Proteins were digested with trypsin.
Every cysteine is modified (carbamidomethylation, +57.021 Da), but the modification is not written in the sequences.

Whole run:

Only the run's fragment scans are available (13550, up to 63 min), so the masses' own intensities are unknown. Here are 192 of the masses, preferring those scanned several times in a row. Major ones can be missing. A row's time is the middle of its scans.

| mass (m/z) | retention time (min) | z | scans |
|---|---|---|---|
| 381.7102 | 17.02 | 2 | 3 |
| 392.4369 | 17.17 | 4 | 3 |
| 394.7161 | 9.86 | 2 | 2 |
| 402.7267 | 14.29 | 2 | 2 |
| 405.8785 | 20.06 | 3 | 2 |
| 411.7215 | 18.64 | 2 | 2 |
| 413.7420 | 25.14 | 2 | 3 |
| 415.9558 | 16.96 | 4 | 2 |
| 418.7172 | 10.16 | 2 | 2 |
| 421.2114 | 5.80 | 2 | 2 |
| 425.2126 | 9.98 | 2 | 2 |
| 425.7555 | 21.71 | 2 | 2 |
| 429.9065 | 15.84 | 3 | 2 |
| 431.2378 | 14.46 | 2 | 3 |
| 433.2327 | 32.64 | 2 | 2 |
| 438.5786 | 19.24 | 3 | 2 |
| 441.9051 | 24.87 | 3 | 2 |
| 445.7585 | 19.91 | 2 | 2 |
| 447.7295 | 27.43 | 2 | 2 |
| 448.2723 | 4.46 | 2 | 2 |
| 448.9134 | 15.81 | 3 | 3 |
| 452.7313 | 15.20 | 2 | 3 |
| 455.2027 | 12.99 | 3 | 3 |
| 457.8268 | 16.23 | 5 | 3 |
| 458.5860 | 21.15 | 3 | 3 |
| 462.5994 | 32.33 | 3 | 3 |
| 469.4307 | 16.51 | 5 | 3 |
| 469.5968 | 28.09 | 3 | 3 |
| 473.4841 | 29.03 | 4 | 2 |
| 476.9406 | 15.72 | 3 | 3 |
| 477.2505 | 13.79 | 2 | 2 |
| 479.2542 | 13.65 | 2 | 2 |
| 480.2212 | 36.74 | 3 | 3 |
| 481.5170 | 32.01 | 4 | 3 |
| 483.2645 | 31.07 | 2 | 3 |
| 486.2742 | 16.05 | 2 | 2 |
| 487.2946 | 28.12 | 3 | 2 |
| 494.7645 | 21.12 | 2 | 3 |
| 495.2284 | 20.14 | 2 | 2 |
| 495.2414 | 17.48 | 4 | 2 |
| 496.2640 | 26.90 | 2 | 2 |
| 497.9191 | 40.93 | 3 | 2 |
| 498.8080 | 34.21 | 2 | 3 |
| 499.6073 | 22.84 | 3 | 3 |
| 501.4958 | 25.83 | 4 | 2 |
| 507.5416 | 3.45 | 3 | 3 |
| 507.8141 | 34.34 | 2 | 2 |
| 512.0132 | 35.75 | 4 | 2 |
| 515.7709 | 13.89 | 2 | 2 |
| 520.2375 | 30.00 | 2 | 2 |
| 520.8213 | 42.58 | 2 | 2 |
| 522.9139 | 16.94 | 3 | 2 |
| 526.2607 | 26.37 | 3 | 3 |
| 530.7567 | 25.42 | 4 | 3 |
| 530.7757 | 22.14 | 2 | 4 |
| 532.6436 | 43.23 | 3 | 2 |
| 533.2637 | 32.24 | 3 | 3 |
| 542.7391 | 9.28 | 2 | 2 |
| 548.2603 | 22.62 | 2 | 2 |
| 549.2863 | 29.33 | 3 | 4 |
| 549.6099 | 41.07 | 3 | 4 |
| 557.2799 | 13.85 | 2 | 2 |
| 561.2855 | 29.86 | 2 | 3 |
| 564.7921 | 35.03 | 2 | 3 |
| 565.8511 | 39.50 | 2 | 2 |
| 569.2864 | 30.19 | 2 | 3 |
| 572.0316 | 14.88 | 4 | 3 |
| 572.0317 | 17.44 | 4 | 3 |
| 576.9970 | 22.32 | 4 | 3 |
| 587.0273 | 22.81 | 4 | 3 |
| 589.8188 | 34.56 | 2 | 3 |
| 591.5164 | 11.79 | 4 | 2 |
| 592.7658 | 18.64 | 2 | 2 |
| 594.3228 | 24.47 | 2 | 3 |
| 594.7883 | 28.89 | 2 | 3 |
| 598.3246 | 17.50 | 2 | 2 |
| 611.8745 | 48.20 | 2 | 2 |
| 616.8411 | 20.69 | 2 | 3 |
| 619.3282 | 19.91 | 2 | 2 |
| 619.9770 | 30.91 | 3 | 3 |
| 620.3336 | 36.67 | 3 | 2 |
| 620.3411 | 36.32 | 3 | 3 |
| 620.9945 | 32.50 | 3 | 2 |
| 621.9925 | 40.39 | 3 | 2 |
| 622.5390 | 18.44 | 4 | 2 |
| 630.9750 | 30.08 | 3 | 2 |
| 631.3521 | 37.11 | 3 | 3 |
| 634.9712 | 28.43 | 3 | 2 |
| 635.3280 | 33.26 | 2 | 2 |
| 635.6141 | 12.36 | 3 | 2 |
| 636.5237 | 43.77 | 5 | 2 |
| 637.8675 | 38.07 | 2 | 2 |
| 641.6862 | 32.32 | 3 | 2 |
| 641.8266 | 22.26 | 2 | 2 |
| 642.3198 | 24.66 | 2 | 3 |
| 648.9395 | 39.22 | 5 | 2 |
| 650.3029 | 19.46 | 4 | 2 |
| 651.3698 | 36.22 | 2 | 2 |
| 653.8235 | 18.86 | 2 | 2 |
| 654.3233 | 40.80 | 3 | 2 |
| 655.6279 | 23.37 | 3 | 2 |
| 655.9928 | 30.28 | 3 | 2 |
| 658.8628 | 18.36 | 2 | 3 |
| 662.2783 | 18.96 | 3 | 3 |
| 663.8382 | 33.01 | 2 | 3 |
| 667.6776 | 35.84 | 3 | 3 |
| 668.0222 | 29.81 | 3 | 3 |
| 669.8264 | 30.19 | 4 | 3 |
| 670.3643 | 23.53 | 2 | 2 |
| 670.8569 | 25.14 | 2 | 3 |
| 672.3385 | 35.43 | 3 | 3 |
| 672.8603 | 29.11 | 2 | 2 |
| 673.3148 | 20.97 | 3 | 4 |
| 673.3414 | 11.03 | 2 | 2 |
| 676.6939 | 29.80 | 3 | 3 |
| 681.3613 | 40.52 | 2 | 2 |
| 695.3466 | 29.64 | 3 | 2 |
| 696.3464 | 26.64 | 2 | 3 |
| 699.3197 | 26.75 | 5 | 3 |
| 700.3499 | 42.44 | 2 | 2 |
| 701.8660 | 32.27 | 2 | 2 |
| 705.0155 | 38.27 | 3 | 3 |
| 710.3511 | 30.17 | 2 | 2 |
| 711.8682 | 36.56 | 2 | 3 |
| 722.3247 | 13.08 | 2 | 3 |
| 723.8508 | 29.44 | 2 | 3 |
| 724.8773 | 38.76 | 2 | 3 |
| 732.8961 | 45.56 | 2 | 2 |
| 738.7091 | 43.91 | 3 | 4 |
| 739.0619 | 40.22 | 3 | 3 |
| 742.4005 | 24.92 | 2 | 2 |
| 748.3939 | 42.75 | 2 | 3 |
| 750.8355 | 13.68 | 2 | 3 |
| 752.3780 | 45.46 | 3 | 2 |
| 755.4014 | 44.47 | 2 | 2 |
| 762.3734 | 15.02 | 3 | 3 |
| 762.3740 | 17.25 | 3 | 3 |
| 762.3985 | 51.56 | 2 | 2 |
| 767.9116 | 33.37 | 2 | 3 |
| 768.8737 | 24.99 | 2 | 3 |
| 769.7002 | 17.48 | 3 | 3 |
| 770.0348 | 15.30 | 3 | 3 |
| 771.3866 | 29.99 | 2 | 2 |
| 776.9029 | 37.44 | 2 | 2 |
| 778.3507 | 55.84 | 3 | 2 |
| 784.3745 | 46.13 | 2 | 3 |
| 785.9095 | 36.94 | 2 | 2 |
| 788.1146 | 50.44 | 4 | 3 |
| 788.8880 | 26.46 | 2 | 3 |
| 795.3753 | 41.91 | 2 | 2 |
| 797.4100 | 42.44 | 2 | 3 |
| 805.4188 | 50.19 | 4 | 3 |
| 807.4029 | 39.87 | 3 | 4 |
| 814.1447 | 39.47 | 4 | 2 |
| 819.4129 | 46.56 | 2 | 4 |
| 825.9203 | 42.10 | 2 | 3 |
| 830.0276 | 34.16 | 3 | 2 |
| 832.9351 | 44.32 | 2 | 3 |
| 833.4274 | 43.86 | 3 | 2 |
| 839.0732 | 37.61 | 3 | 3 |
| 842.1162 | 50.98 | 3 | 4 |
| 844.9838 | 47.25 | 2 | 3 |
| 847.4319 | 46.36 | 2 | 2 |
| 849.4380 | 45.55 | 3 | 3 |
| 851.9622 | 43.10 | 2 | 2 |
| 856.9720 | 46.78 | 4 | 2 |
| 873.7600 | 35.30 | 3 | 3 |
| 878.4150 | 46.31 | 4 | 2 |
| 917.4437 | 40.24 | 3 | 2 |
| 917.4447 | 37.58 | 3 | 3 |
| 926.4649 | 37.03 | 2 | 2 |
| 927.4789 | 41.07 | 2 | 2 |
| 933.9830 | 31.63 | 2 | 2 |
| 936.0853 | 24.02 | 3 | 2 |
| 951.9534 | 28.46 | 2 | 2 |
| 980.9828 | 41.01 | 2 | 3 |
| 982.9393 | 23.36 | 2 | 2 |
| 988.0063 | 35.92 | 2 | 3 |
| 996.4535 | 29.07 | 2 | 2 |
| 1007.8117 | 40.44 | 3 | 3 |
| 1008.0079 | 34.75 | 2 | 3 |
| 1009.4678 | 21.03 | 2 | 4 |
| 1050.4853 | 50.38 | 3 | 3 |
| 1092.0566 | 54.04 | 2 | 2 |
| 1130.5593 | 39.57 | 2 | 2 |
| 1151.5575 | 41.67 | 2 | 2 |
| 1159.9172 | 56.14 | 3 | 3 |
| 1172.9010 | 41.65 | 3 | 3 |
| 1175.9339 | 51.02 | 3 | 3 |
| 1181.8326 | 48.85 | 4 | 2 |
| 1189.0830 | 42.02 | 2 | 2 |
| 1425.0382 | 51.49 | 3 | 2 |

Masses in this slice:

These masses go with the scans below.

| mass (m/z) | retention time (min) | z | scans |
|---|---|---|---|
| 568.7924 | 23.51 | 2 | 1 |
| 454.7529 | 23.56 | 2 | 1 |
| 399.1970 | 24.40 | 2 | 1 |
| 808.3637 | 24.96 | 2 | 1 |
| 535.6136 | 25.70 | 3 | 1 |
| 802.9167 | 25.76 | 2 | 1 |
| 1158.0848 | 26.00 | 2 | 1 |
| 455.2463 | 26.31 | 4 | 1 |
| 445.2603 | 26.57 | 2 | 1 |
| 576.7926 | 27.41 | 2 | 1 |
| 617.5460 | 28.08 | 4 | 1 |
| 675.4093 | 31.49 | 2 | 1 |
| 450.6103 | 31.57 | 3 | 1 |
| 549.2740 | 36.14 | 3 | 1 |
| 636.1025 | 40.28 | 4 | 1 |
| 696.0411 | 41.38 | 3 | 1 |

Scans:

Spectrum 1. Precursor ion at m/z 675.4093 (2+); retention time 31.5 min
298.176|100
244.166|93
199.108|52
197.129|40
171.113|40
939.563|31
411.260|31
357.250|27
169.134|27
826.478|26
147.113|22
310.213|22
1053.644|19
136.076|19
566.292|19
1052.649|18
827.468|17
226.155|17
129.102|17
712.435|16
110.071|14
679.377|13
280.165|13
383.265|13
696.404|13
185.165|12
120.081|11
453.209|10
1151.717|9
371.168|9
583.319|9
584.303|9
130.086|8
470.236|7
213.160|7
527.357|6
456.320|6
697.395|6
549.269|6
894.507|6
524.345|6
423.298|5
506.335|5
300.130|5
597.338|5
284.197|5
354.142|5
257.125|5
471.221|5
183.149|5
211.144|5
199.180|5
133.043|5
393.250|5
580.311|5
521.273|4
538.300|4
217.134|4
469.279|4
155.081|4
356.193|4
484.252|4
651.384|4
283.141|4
Top hit: TPVILNGQAVLPK
Confidence: 0.99
Peak labels: 129.10 -> y1-H2O, 130.09 -> y1-NH3, 147.11 -> y1, 169.13 -> internal PV-CO, 171.11 -> a2, 183.15 -> internal LP-CO, 185.17 -> internal VI-CO, 197.13 -> internal PV, 199.11 -> b2, 211.14 -> internal LP, 213.16 -> internal VI, 226.16 -> y2-H2O, 244.17 -> y2, 257.13 -> internal GQA, 280.17 -> b3-H2O, 284.20 -> internal AVL, 298.18 -> b3, 300.13 -> internal NGQ, 310.21 -> internal PVI, 356.19 -> internal GQAV, 357.25 -> y3, 371.17 -> internal NGQA, 383.27 -> a4, 393.25 -> b4-H2O, 411.26 -> b4, 423.30 -> internal PVIL, 456.32 -> y4, 506.34 -> b5-H2O, 524.35 -> b5, 527.36 -> y5, 712.44 -> y7, 826.48 -> y8, 894.51 -> b9, 939.56 -> y9, 1052.65 -> y10, 1053.64 -> y10 M+1, 1151.72 -> y11

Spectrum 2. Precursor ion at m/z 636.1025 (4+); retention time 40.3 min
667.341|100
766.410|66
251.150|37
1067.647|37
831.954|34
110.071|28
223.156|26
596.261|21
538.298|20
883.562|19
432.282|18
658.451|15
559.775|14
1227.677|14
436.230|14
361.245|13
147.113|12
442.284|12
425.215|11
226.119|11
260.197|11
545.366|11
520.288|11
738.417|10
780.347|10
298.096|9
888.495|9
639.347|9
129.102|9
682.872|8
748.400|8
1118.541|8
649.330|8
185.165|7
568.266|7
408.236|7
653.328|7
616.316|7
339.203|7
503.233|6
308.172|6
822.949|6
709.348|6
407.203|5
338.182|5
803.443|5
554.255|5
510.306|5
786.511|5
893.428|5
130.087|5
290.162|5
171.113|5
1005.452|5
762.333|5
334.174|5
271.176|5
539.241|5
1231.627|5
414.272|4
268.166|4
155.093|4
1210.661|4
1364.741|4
Top hit: HISSLEVIGAGLHCPSPQLIATLK
Confidence: 0.99
Peak labels: 110.07 -> immonium H, 129.10 -> y1-H2O, 130.09 -> y1-NH3, 147.11 -> y1, 171.11 -> internal IG, 223.16 -> a2, 226.12 -> internal PQ, 251.15 -> b2, 260.20 -> y2, 298.10 -> internal HC, 308.17 -> internal GLH, 334.17 -> b6++, 338.18 -> b3, 339.20 -> internal PQL, 361.25 -> y3, 407.20 -> b4-H2O, 414.27 -> y4-H2O, 425.22 -> b4, 432.28 -> y4, 442.28 -> y8++, 510.31 -> a5, 520.29 -> b5-H2O, 538.30 -> b5, 545.37 -> y5, 639.35 -> a6, 649.33 -> b6-H2O, 658.45 -> y6, 667.34 -> b6, 682.87 -> y12++, 738.42 -> a7, 748.40 -> b7-H2O, 766.41 -> b7, 786.51 -> y7, 803.44 -> y15++, 822.95 -> y16-H2O++, 831.95 -> y16++, 883.56 -> y8, 888.50 -> y17++, 1067.65 -> y10, 1210.66 -> y11-NH3, 1227.68 -> y11, 1364.74 -> y12

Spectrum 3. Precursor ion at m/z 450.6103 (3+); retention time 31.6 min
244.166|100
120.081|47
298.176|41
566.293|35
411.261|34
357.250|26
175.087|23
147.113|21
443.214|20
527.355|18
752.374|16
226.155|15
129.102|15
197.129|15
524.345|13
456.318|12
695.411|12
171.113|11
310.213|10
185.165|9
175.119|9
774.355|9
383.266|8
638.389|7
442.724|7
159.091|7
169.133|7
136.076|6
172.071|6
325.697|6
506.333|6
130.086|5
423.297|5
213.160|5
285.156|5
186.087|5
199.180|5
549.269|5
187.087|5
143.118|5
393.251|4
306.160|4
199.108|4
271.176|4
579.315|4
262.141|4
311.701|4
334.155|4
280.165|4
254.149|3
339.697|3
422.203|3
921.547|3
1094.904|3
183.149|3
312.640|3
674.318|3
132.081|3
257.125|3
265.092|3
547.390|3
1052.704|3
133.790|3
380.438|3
Same neutral mass as scan 1, at another charge and at about the same time. Recurring here: that scan's b3, b4, b5, y1, y2, y3, y4 and y5.
Top hit: TPVILNGQAVLPK
Confidence: 0.99
Peak labels: 129.10 -> y1-H2O, 130.09 -> y1-NH3, 147.11 -> y1, 169.13 -> internal PV-CO, 171.11 -> a2, 172.07 -> internal NG, 185.17 -> internal VI-CO, 186.09 -> internal GQ, 197.13 -> internal PV, 199.11 -> b2, 213.16 -> internal VI, 226.16 -> y2-H2O, 244.17 -> y2, 257.13 -> internal GQA, 280.17 -> b3-H2O, 285.16 -> internal LNG, 298.18 -> b3, 310.21 -> internal PVI, 357.25 -> y3, 383.27 -> a4, 393.25 -> b4-H2O, 411.26 -> b4, 423.30 -> internal PVIL, 456.32 -> y4, 506.33 -> b5-H2O, 524.35 -> b5, 527.36 -> y5, 638.39 -> b6, 695.41 -> b7

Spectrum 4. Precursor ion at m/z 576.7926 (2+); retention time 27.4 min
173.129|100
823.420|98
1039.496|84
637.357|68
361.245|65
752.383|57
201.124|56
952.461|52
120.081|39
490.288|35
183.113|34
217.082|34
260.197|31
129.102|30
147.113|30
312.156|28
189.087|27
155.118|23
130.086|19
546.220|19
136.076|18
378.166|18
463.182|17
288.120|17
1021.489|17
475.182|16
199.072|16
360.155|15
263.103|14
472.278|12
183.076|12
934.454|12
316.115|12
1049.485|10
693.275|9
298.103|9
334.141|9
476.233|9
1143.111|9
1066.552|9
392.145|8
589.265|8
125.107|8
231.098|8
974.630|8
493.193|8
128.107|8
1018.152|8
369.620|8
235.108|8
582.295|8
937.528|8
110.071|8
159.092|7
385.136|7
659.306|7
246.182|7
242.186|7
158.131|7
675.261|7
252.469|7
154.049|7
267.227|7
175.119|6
Top hit: LSEADFETLK
Confidence: 0.99
Peak labels: 120.08 -> immonium F, 129.10 -> y1-H2O, 130.09 -> y1-NH3, 147.11 -> y1, 173.13 -> a2, 183.11 -> b2-H2O, 189.09 -> internal SE-CO, 199.07 -> internal SE-H2O, 201.12 -> b2, 217.08 -> internal SE, 231.10 -> internal ET, 235.11 -> internal DF-CO, 242.19 -> y2-H2O, 260.20 -> y2, 263.10 -> internal DF, 288.12 -> internal SEA, 298.10 -> internal EAD-H2O, 312.16 -> b3-H2O, 316.12 -> internal EAD, 334.14 -> internal ADF, 360.16 -> internal FET-H2O, 361.25 -> y3, 378.17 -> internal FET, 392.15 -> internal DFE, 463.18 -> internal EADF, 472.28 -> y4-H2O, 490.29 -> y4, 493.19 -> internal DFET, 637.36 -> y5, 752.38 -> y6, 823.42 -> y7, 934.45 -> y8-H2O, 952.46 -> y8, 1021.49 -> y9-H2O, 1039.50 -> y9

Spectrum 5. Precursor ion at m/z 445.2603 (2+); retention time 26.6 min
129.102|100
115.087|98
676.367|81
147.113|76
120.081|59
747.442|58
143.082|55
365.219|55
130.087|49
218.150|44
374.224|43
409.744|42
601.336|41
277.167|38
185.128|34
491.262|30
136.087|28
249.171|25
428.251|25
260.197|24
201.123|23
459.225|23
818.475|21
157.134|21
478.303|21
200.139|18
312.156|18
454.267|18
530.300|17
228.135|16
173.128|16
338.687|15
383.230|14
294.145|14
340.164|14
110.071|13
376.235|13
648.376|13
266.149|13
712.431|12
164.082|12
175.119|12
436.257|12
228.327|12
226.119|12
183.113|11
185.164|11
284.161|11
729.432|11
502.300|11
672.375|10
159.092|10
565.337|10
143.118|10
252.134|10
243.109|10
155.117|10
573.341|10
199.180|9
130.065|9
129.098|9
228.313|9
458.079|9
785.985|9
Top hit: AAVT(-18.01)SLFAK
Confidence: 0.85
Peak labels: 115.09 -> a2, 120.08 -> immonium F, 129.10 -> y1-H2O, 130.09 -> y1-NH3, 143.08 -> b2, 147.11 -> y1, 155.12 -> internal VT(-18.01)-CO, 183.11 -> internal VT(-18.01), 200.14 -> y2-H2O, 201.12 -> y2-NH3, 218.15 -> y2, 266.15 -> internal T(-18.01)SL-H2O, 284.16 -> internal T(-18.01)SL, 365.22 -> y3, 374.22 -> y7++, 383.23 -> internal VT(-18.01)SL, 409.74 -> y8++, 436.26 -> precursor-H2O++, 478.30 -> y4, 565.34 -> y5, 648.38 -> y6, 672.38 -> b7, 729.43 -> y7-H2O, 747.44 -> y7, 818.48 -> y8

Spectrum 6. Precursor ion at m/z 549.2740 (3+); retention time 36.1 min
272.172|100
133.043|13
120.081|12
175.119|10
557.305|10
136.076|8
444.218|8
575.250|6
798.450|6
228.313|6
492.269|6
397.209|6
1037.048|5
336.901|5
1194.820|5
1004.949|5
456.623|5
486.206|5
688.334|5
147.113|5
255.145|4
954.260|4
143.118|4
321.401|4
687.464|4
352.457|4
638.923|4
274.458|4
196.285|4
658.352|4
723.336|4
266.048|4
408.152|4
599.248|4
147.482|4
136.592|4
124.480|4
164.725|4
Top hit: ISENMLCAGILGDPR
Confidence: 0.99
Peak labels: 133.04 -> immonium C(cam), 175.12 -> y1, 255.15 -> y2-NH3, 272.17 -> y2, 557.31 -> y5, 575.25 -> b5, 688.33 -> b6, 798.45 -> y8

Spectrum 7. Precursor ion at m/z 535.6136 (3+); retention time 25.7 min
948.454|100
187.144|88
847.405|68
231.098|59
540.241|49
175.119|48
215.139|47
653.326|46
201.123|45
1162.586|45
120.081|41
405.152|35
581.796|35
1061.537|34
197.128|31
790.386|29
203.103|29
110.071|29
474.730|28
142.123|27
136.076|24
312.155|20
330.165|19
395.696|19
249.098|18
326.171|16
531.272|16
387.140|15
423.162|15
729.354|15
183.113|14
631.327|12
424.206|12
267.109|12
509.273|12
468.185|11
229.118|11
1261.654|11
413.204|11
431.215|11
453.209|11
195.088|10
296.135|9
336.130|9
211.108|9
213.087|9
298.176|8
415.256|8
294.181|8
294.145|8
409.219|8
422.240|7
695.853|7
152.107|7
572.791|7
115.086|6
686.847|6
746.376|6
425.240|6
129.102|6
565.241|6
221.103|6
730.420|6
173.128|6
Top hit: ITEVTLTGHISYDR
Confidence: 0.99
Peak labels: 110.07 -> immonium H, 136.08 -> immonium Y, 173.13 -> internal VT-CO, 175.12 -> y1, 183.11 -> internal VT-H2O, 187.14 -> a2, 195.09 -> internal GH, 197.13 -> b2-H2O, 201.12 -> internal VT, 203.10 -> internal TE-CO, 211.11 -> internal EV-H2O, 213.09 -> internal TE-H2O, 215.14 -> b2, 229.12 -> internal EV, 231.10 -> internal TE, 296.14 -> internal TGH, 312.16 -> internal TEV-H2O, 326.17 -> b3-H2O, 330.17 -> internal TEV, 395.70 -> y6++, 409.22 -> internal LTGH, 415.26 -> internal VTLT, 424.21 -> y7++, 425.24 -> b4-H2O, 431.22 -> internal TEVT, 453.21 -> y3, 474.73 -> y8++, 531.27 -> y9++, 540.24 -> y4, 572.79 -> y10-H2O++, 581.80 -> y10++, 631.33 -> y11++, 653.33 -> y5, 686.85 -> y12-H2O++, 695.85 -> y12++, 746.38 -> y13++, 790.39 -> y6, 847.41 -> y7, 948.45 -> y8, 1061.54 -> y9, 1162.59 -> y10, 1261.65 -> y11

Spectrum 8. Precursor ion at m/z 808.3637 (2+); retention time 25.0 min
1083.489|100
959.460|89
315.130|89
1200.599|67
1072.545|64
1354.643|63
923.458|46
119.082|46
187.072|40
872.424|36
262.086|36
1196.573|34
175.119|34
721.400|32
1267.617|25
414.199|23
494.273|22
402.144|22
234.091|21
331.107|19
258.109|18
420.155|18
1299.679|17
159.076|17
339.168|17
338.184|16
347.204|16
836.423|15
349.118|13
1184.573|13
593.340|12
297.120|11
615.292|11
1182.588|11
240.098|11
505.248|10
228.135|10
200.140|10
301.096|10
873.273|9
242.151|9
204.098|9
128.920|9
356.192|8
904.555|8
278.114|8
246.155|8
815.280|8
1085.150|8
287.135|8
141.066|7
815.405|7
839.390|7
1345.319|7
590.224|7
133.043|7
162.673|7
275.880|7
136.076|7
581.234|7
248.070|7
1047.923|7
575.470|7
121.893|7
Top hit: TCSALCSDQVFTAR
Confidence: 0.99
Peak labels: 133.04 -> immonium C(cam), 175.12 -> y1, 234.09 -> a2, 246.16 -> y2, 262.09 -> b2, 331.11 -> b3-H2O, 347.20 -> y3, 349.12 -> b3, 402.14 -> b4-H2O, 420.16 -> b4, 494.27 -> y4, 593.34 -> y5, 721.40 -> y6, 836.42 -> y7, 923.46 -> y8, 1083.49 -> y9, 1196.57 -> y10, 1267.62 -> y11, 1354.64 -> y12
Looks chimeric with: GEQVQLSGTVYNYR (2+), giving 187.07 -> b2, 315.13 -> b3, 338.18 -> y2, 414.20 -> b4, 615.29 -> y4, 815.41 -> y6, 872.42 -> y7, 959.46 -> y8, 1072.55 -> y9, 1200.60 -> y10

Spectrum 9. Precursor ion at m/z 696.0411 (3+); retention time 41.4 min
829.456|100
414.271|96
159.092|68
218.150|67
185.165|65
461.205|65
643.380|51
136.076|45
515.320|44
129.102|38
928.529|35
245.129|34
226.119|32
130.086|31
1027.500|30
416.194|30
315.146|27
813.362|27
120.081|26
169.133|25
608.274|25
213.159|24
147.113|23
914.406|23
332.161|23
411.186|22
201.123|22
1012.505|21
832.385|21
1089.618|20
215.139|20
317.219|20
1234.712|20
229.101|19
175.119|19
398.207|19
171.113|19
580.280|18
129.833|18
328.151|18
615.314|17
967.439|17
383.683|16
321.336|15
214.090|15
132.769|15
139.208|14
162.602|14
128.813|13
Top hit: ISDPTETSLTLVWQTPVAK
Confidence: 0.99
Peak labels: 129.10 -> y1-H2O, 130.09 -> y1-NH3, 147.11 -> y1, 159.09 -> immonium W, 171.11 -> internal VA, 185.17 -> internal LV-CO, 201.12 -> b2, 213.16 -> internal LV, 215.14 -> internal LT, 218.15 -> y2, 315.15 -> internal WQ, 317.22 -> y3, 328.15 -> internal PTE, 414.27 -> y4, 416.19 -> internal WQT, 515.32 -> y5, 643.38 -> y6, 813.36 -> b8-H2O, 829.46 -> y7, 928.53 -> y8, 1027.50 -> b10-H2O

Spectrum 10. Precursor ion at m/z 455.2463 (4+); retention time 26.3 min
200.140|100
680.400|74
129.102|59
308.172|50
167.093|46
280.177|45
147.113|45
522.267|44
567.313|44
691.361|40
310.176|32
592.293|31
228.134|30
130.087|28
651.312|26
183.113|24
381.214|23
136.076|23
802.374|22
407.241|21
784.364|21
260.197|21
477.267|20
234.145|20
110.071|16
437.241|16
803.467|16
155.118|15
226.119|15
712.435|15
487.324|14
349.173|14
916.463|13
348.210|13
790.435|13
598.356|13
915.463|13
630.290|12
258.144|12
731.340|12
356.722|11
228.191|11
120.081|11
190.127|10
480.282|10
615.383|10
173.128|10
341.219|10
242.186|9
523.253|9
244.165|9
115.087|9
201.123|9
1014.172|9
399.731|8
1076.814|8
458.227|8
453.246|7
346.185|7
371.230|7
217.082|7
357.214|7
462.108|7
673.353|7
Top hit: ISEYHLTALVVDKDSK
Confidence: 0.99
Peak labels: 110.07 -> immonium H, 129.10 -> y1-H2O, 130.09 -> y1-NH3, 136.08 -> immonium Y, 147.11 -> y1, 173.13 -> a2, 183.11 -> b2-H2O, 201.12 -> b2, 234.15 -> y2, 346.19 -> y6++, 349.17 -> y3, 458.23 -> internal VDKD, 477.27 -> y4, 592.29 -> y5, 630.29 -> b5, 673.35 -> y6-H2O, 691.36 -> y6, 790.44 -> y7, 915.46 -> b8, 916.46 -> b8 M+1

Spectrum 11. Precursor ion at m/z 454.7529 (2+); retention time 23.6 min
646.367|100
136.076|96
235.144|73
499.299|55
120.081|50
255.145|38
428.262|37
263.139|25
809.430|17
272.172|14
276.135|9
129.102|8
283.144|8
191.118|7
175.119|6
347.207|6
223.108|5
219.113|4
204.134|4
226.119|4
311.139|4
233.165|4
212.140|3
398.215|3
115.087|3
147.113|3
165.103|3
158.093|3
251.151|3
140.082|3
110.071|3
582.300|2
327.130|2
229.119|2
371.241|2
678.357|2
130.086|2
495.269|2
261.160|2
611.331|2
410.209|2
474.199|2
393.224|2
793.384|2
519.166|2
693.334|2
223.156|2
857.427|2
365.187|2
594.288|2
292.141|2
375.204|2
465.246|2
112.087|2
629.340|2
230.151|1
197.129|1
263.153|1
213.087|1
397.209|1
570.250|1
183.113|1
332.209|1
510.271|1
Top hit: VYFAGVPR
Confidence: 0.99
Peak labels: 112.09 -> immonium R-NH3, 120.08 -> immonium F, 136.08 -> immonium Y, 158.09 -> y1-NH3, 175.12 -> y1, 191.12 -> internal FA-CO, 197.13 -> internal VP, 219.11 -> internal FA, 235.14 -> a2, 255.15 -> y2-NH3, 263.14 -> b2, 272.17 -> y2, 276.14 -> internal FAG, 283.14 -> internal YF-CO, 311.14 -> internal YF, 371.24 -> y3, 375.20 -> internal FAGV, 410.21 -> b3, 428.26 -> y4, 499.30 -> y5, 629.34 -> y6-NH3, 646.37 -> y6, 809.43 -> y7

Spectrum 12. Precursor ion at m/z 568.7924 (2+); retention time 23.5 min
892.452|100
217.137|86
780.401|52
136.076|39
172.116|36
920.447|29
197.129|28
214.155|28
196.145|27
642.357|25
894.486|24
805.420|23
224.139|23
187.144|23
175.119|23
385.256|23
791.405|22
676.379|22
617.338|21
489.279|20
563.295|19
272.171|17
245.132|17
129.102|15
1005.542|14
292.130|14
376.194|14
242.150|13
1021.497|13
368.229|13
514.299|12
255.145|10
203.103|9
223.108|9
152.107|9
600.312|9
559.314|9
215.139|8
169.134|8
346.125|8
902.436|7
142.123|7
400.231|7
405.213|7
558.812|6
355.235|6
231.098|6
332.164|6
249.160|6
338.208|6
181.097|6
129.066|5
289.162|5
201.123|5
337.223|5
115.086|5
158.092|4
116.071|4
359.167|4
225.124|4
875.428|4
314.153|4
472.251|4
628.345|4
Top hit: MLSYQEPLR
Confidence: 0.98
Peak labels: 136.08 -> immonium Y, 158.09 -> y1-NH3, 175.12 -> y1, 217.14 -> a2, 245.13 -> b2, 314.15 -> b3-H2O, 332.16 -> b3, 368.23 -> y3-NH3, 385.26 -> y3, 514.30 -> y4, 642.36 -> y5, 805.42 -> y6, 875.43 -> y7-NH3, 892.45 -> y7, 1005.54 -> y8

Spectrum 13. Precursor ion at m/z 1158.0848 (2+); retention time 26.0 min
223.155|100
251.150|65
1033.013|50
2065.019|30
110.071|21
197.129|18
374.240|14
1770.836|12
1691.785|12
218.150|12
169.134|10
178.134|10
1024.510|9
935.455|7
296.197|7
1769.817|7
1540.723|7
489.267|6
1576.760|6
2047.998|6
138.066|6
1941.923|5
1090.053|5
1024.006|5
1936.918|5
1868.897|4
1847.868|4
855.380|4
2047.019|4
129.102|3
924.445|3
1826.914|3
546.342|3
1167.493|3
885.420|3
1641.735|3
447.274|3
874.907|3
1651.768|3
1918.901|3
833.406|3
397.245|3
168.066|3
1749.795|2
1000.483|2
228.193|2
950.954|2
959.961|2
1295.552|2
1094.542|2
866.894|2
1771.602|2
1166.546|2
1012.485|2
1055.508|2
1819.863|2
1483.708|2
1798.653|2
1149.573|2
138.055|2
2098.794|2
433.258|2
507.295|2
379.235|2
Top hit: HIPVVTQGSNVQSLTQDDGVAK, carrying a sodium ion in place of a proton (+21.982 Da) at an undetermined site
Confidence: 0.40
Peak labels: 110.07 -> immonium H, 129.10 -> y1-H2O, 169.13 -> internal PV-CO, 197.13 -> internal PV, 218.15 -> y2, 223.16 -> a2, 251.15 -> b2, 296.20 -> internal PVV, 374.24 -> y4, 397.25 -> internal PVVT, 447.27 -> b4, 489.27 -> y5, 546.34 -> b5, 855.38 -> y8, 885.42 -> y17++, 1024.01 -> y20-H2O++, 1024.51 -> y20-NH3++, 1033.01 -> y20++, 1055.51 -> y10, 1149.57 -> precursor-NH3++, 1166.55 -> y11-NH3, 1483.71 -> y14, 1540.72 -> y15, 1651.77 -> y16-NH3, 1769.82 -> y17, 1826.91 -> b17, 1868.90 -> y18, 1941.92 -> b18, 2047.02 -> y20-H2O, 2048.00 -> y20-NH3, 2065.02 -> y20

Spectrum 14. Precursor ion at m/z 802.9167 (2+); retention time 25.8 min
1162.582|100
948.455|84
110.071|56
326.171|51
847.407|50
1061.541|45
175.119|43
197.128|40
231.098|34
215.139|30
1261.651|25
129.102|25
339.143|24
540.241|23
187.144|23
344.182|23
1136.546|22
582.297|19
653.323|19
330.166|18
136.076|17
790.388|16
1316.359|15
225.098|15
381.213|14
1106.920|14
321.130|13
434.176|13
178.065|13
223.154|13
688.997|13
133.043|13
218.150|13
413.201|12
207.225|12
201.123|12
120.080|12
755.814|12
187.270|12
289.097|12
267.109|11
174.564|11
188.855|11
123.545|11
The same neutral mass as scan 7, in a different charge state and at about the same time. The peaks in common include that scan's y4, y5, y6, y7, y8, y9, y10 and y11.
Top hit: ITEVTLTGHISYDR
Confidence: 0.99
Peak labels: 110.07 -> immonium H, 136.08 -> immonium Y, 175.12 -> y1, 187.14 -> a2, 197.13 -> b2-H2O, 201.12 -> internal VT, 215.14 -> b2, 231.10 -> internal TE, 326.17 -> b3-H2O, 330.17 -> internal TEV, 344.18 -> b3, 540.24 -> y4, 653.32 -> y5, 790.39 -> y6, 847.41 -> y7, 948.46 -> y8, 1061.54 -> y9, 1162.58 -> y10, 1261.65 -> y11

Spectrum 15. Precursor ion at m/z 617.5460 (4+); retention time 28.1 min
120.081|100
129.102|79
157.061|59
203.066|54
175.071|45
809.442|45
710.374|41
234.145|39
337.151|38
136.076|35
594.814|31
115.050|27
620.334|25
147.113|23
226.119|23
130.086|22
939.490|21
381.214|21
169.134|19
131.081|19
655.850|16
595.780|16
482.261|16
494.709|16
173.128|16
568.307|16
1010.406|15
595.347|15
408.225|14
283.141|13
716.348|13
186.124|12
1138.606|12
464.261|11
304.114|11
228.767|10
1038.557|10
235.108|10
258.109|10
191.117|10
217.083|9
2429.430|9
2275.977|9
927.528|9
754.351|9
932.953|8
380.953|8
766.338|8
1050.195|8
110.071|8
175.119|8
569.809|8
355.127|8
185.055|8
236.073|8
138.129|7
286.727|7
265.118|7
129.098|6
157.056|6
Top hit: SDTNGKYEDFATSNKVDLTFSK
Confidence: 0.99
Peak labels: 120.08 -> immonium F, 129.10 -> y1-H2O, 130.09 -> y1-NH3, 136.08 -> immonium Y, 147.11 -> y1, 175.07 -> a2, 185.06 -> b2-H2O, 186.12 -> internal GK, 203.07 -> b2, 217.08 -> internal DT, 234.15 -> y2, 235.11 -> internal FS, 304.11 -> b3, 381.21 -> y3, 482.26 -> y4, 569.81 -> y10++, 595.35 -> y5, 620.33 -> y11++, 655.85 -> y12++, 710.37 -> y6, 766.34 -> b7, 809.44 -> y7, 932.95 -> y16++, 1010.41 -> b9, 1138.61 -> y10

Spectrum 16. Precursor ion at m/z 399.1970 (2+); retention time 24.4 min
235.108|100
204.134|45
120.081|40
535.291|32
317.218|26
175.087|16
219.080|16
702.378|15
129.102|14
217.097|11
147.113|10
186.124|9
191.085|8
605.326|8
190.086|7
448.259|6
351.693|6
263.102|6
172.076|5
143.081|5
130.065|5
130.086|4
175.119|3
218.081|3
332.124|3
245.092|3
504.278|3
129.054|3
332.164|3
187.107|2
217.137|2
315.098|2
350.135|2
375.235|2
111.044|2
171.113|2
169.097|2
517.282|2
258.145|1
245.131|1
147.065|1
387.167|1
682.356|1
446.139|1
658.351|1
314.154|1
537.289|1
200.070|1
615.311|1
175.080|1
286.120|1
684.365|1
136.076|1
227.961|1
Top hit: DFSMLGK
Confidence: 0.99
Peak labels: 120.08 -> immonium F, 129.10 -> y1-H2O, 130.09 -> y1-NH3, 147.11 -> y1, 171.11 -> internal LG, 186.12 -> y2-H2O, 187.11 -> y2-NH3, 191.09 -> internal SM-CO, 204.13 -> y2, 217.14 -> internal ML-CO, 219.08 -> internal SM, 235.11 -> a2, 245.09 -> b2-H2O, 245.13 -> internal ML, 263.10 -> b2, 314.15 -> internal SML-H2O, 317.22 -> y3, 332.12 -> b3-H2O, 332.16 -> internal SML, 350.14 -> b3, 448.26 -> y4, 517.28 -> y5-H2O, 535.29 -> y5, 682.36 -> y6

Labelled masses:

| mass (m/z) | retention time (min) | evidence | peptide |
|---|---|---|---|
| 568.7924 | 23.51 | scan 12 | MLSYQEPLR |
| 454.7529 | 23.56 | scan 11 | VYFAGVPR |
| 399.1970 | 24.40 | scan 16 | DFSMLGK |
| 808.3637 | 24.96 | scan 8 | TCSALCSDQVFTAR |
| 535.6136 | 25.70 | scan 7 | ITEVTLTGHISYDR |
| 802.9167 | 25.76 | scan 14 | ITEVTLTGHISYDR |
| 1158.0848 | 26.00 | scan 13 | HIPVVTQGSNVQSLTQDDGVAK, carrying a sodium ion in place of a proton (+21.982 Da) at an undetermined site (only a guess) |
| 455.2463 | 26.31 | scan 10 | ISEYHLTALVVDKDSK |
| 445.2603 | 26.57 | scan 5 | AAVT(-18.01)SLFAK |
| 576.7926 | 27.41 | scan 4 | LSEADFETLK |
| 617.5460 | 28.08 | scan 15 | SDTNGKYEDFATSNKVDLTFSK |
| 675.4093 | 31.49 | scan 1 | TPVILNGQAVLPK |
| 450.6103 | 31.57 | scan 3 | TPVILNGQAVLPK |
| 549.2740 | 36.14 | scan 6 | ISENMLCAGILGDPR |
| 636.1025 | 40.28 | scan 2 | HISSLEVIGAGLHCPSPQLIATLK |
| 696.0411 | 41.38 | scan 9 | ISDPTETSLTLVWQTPVAK |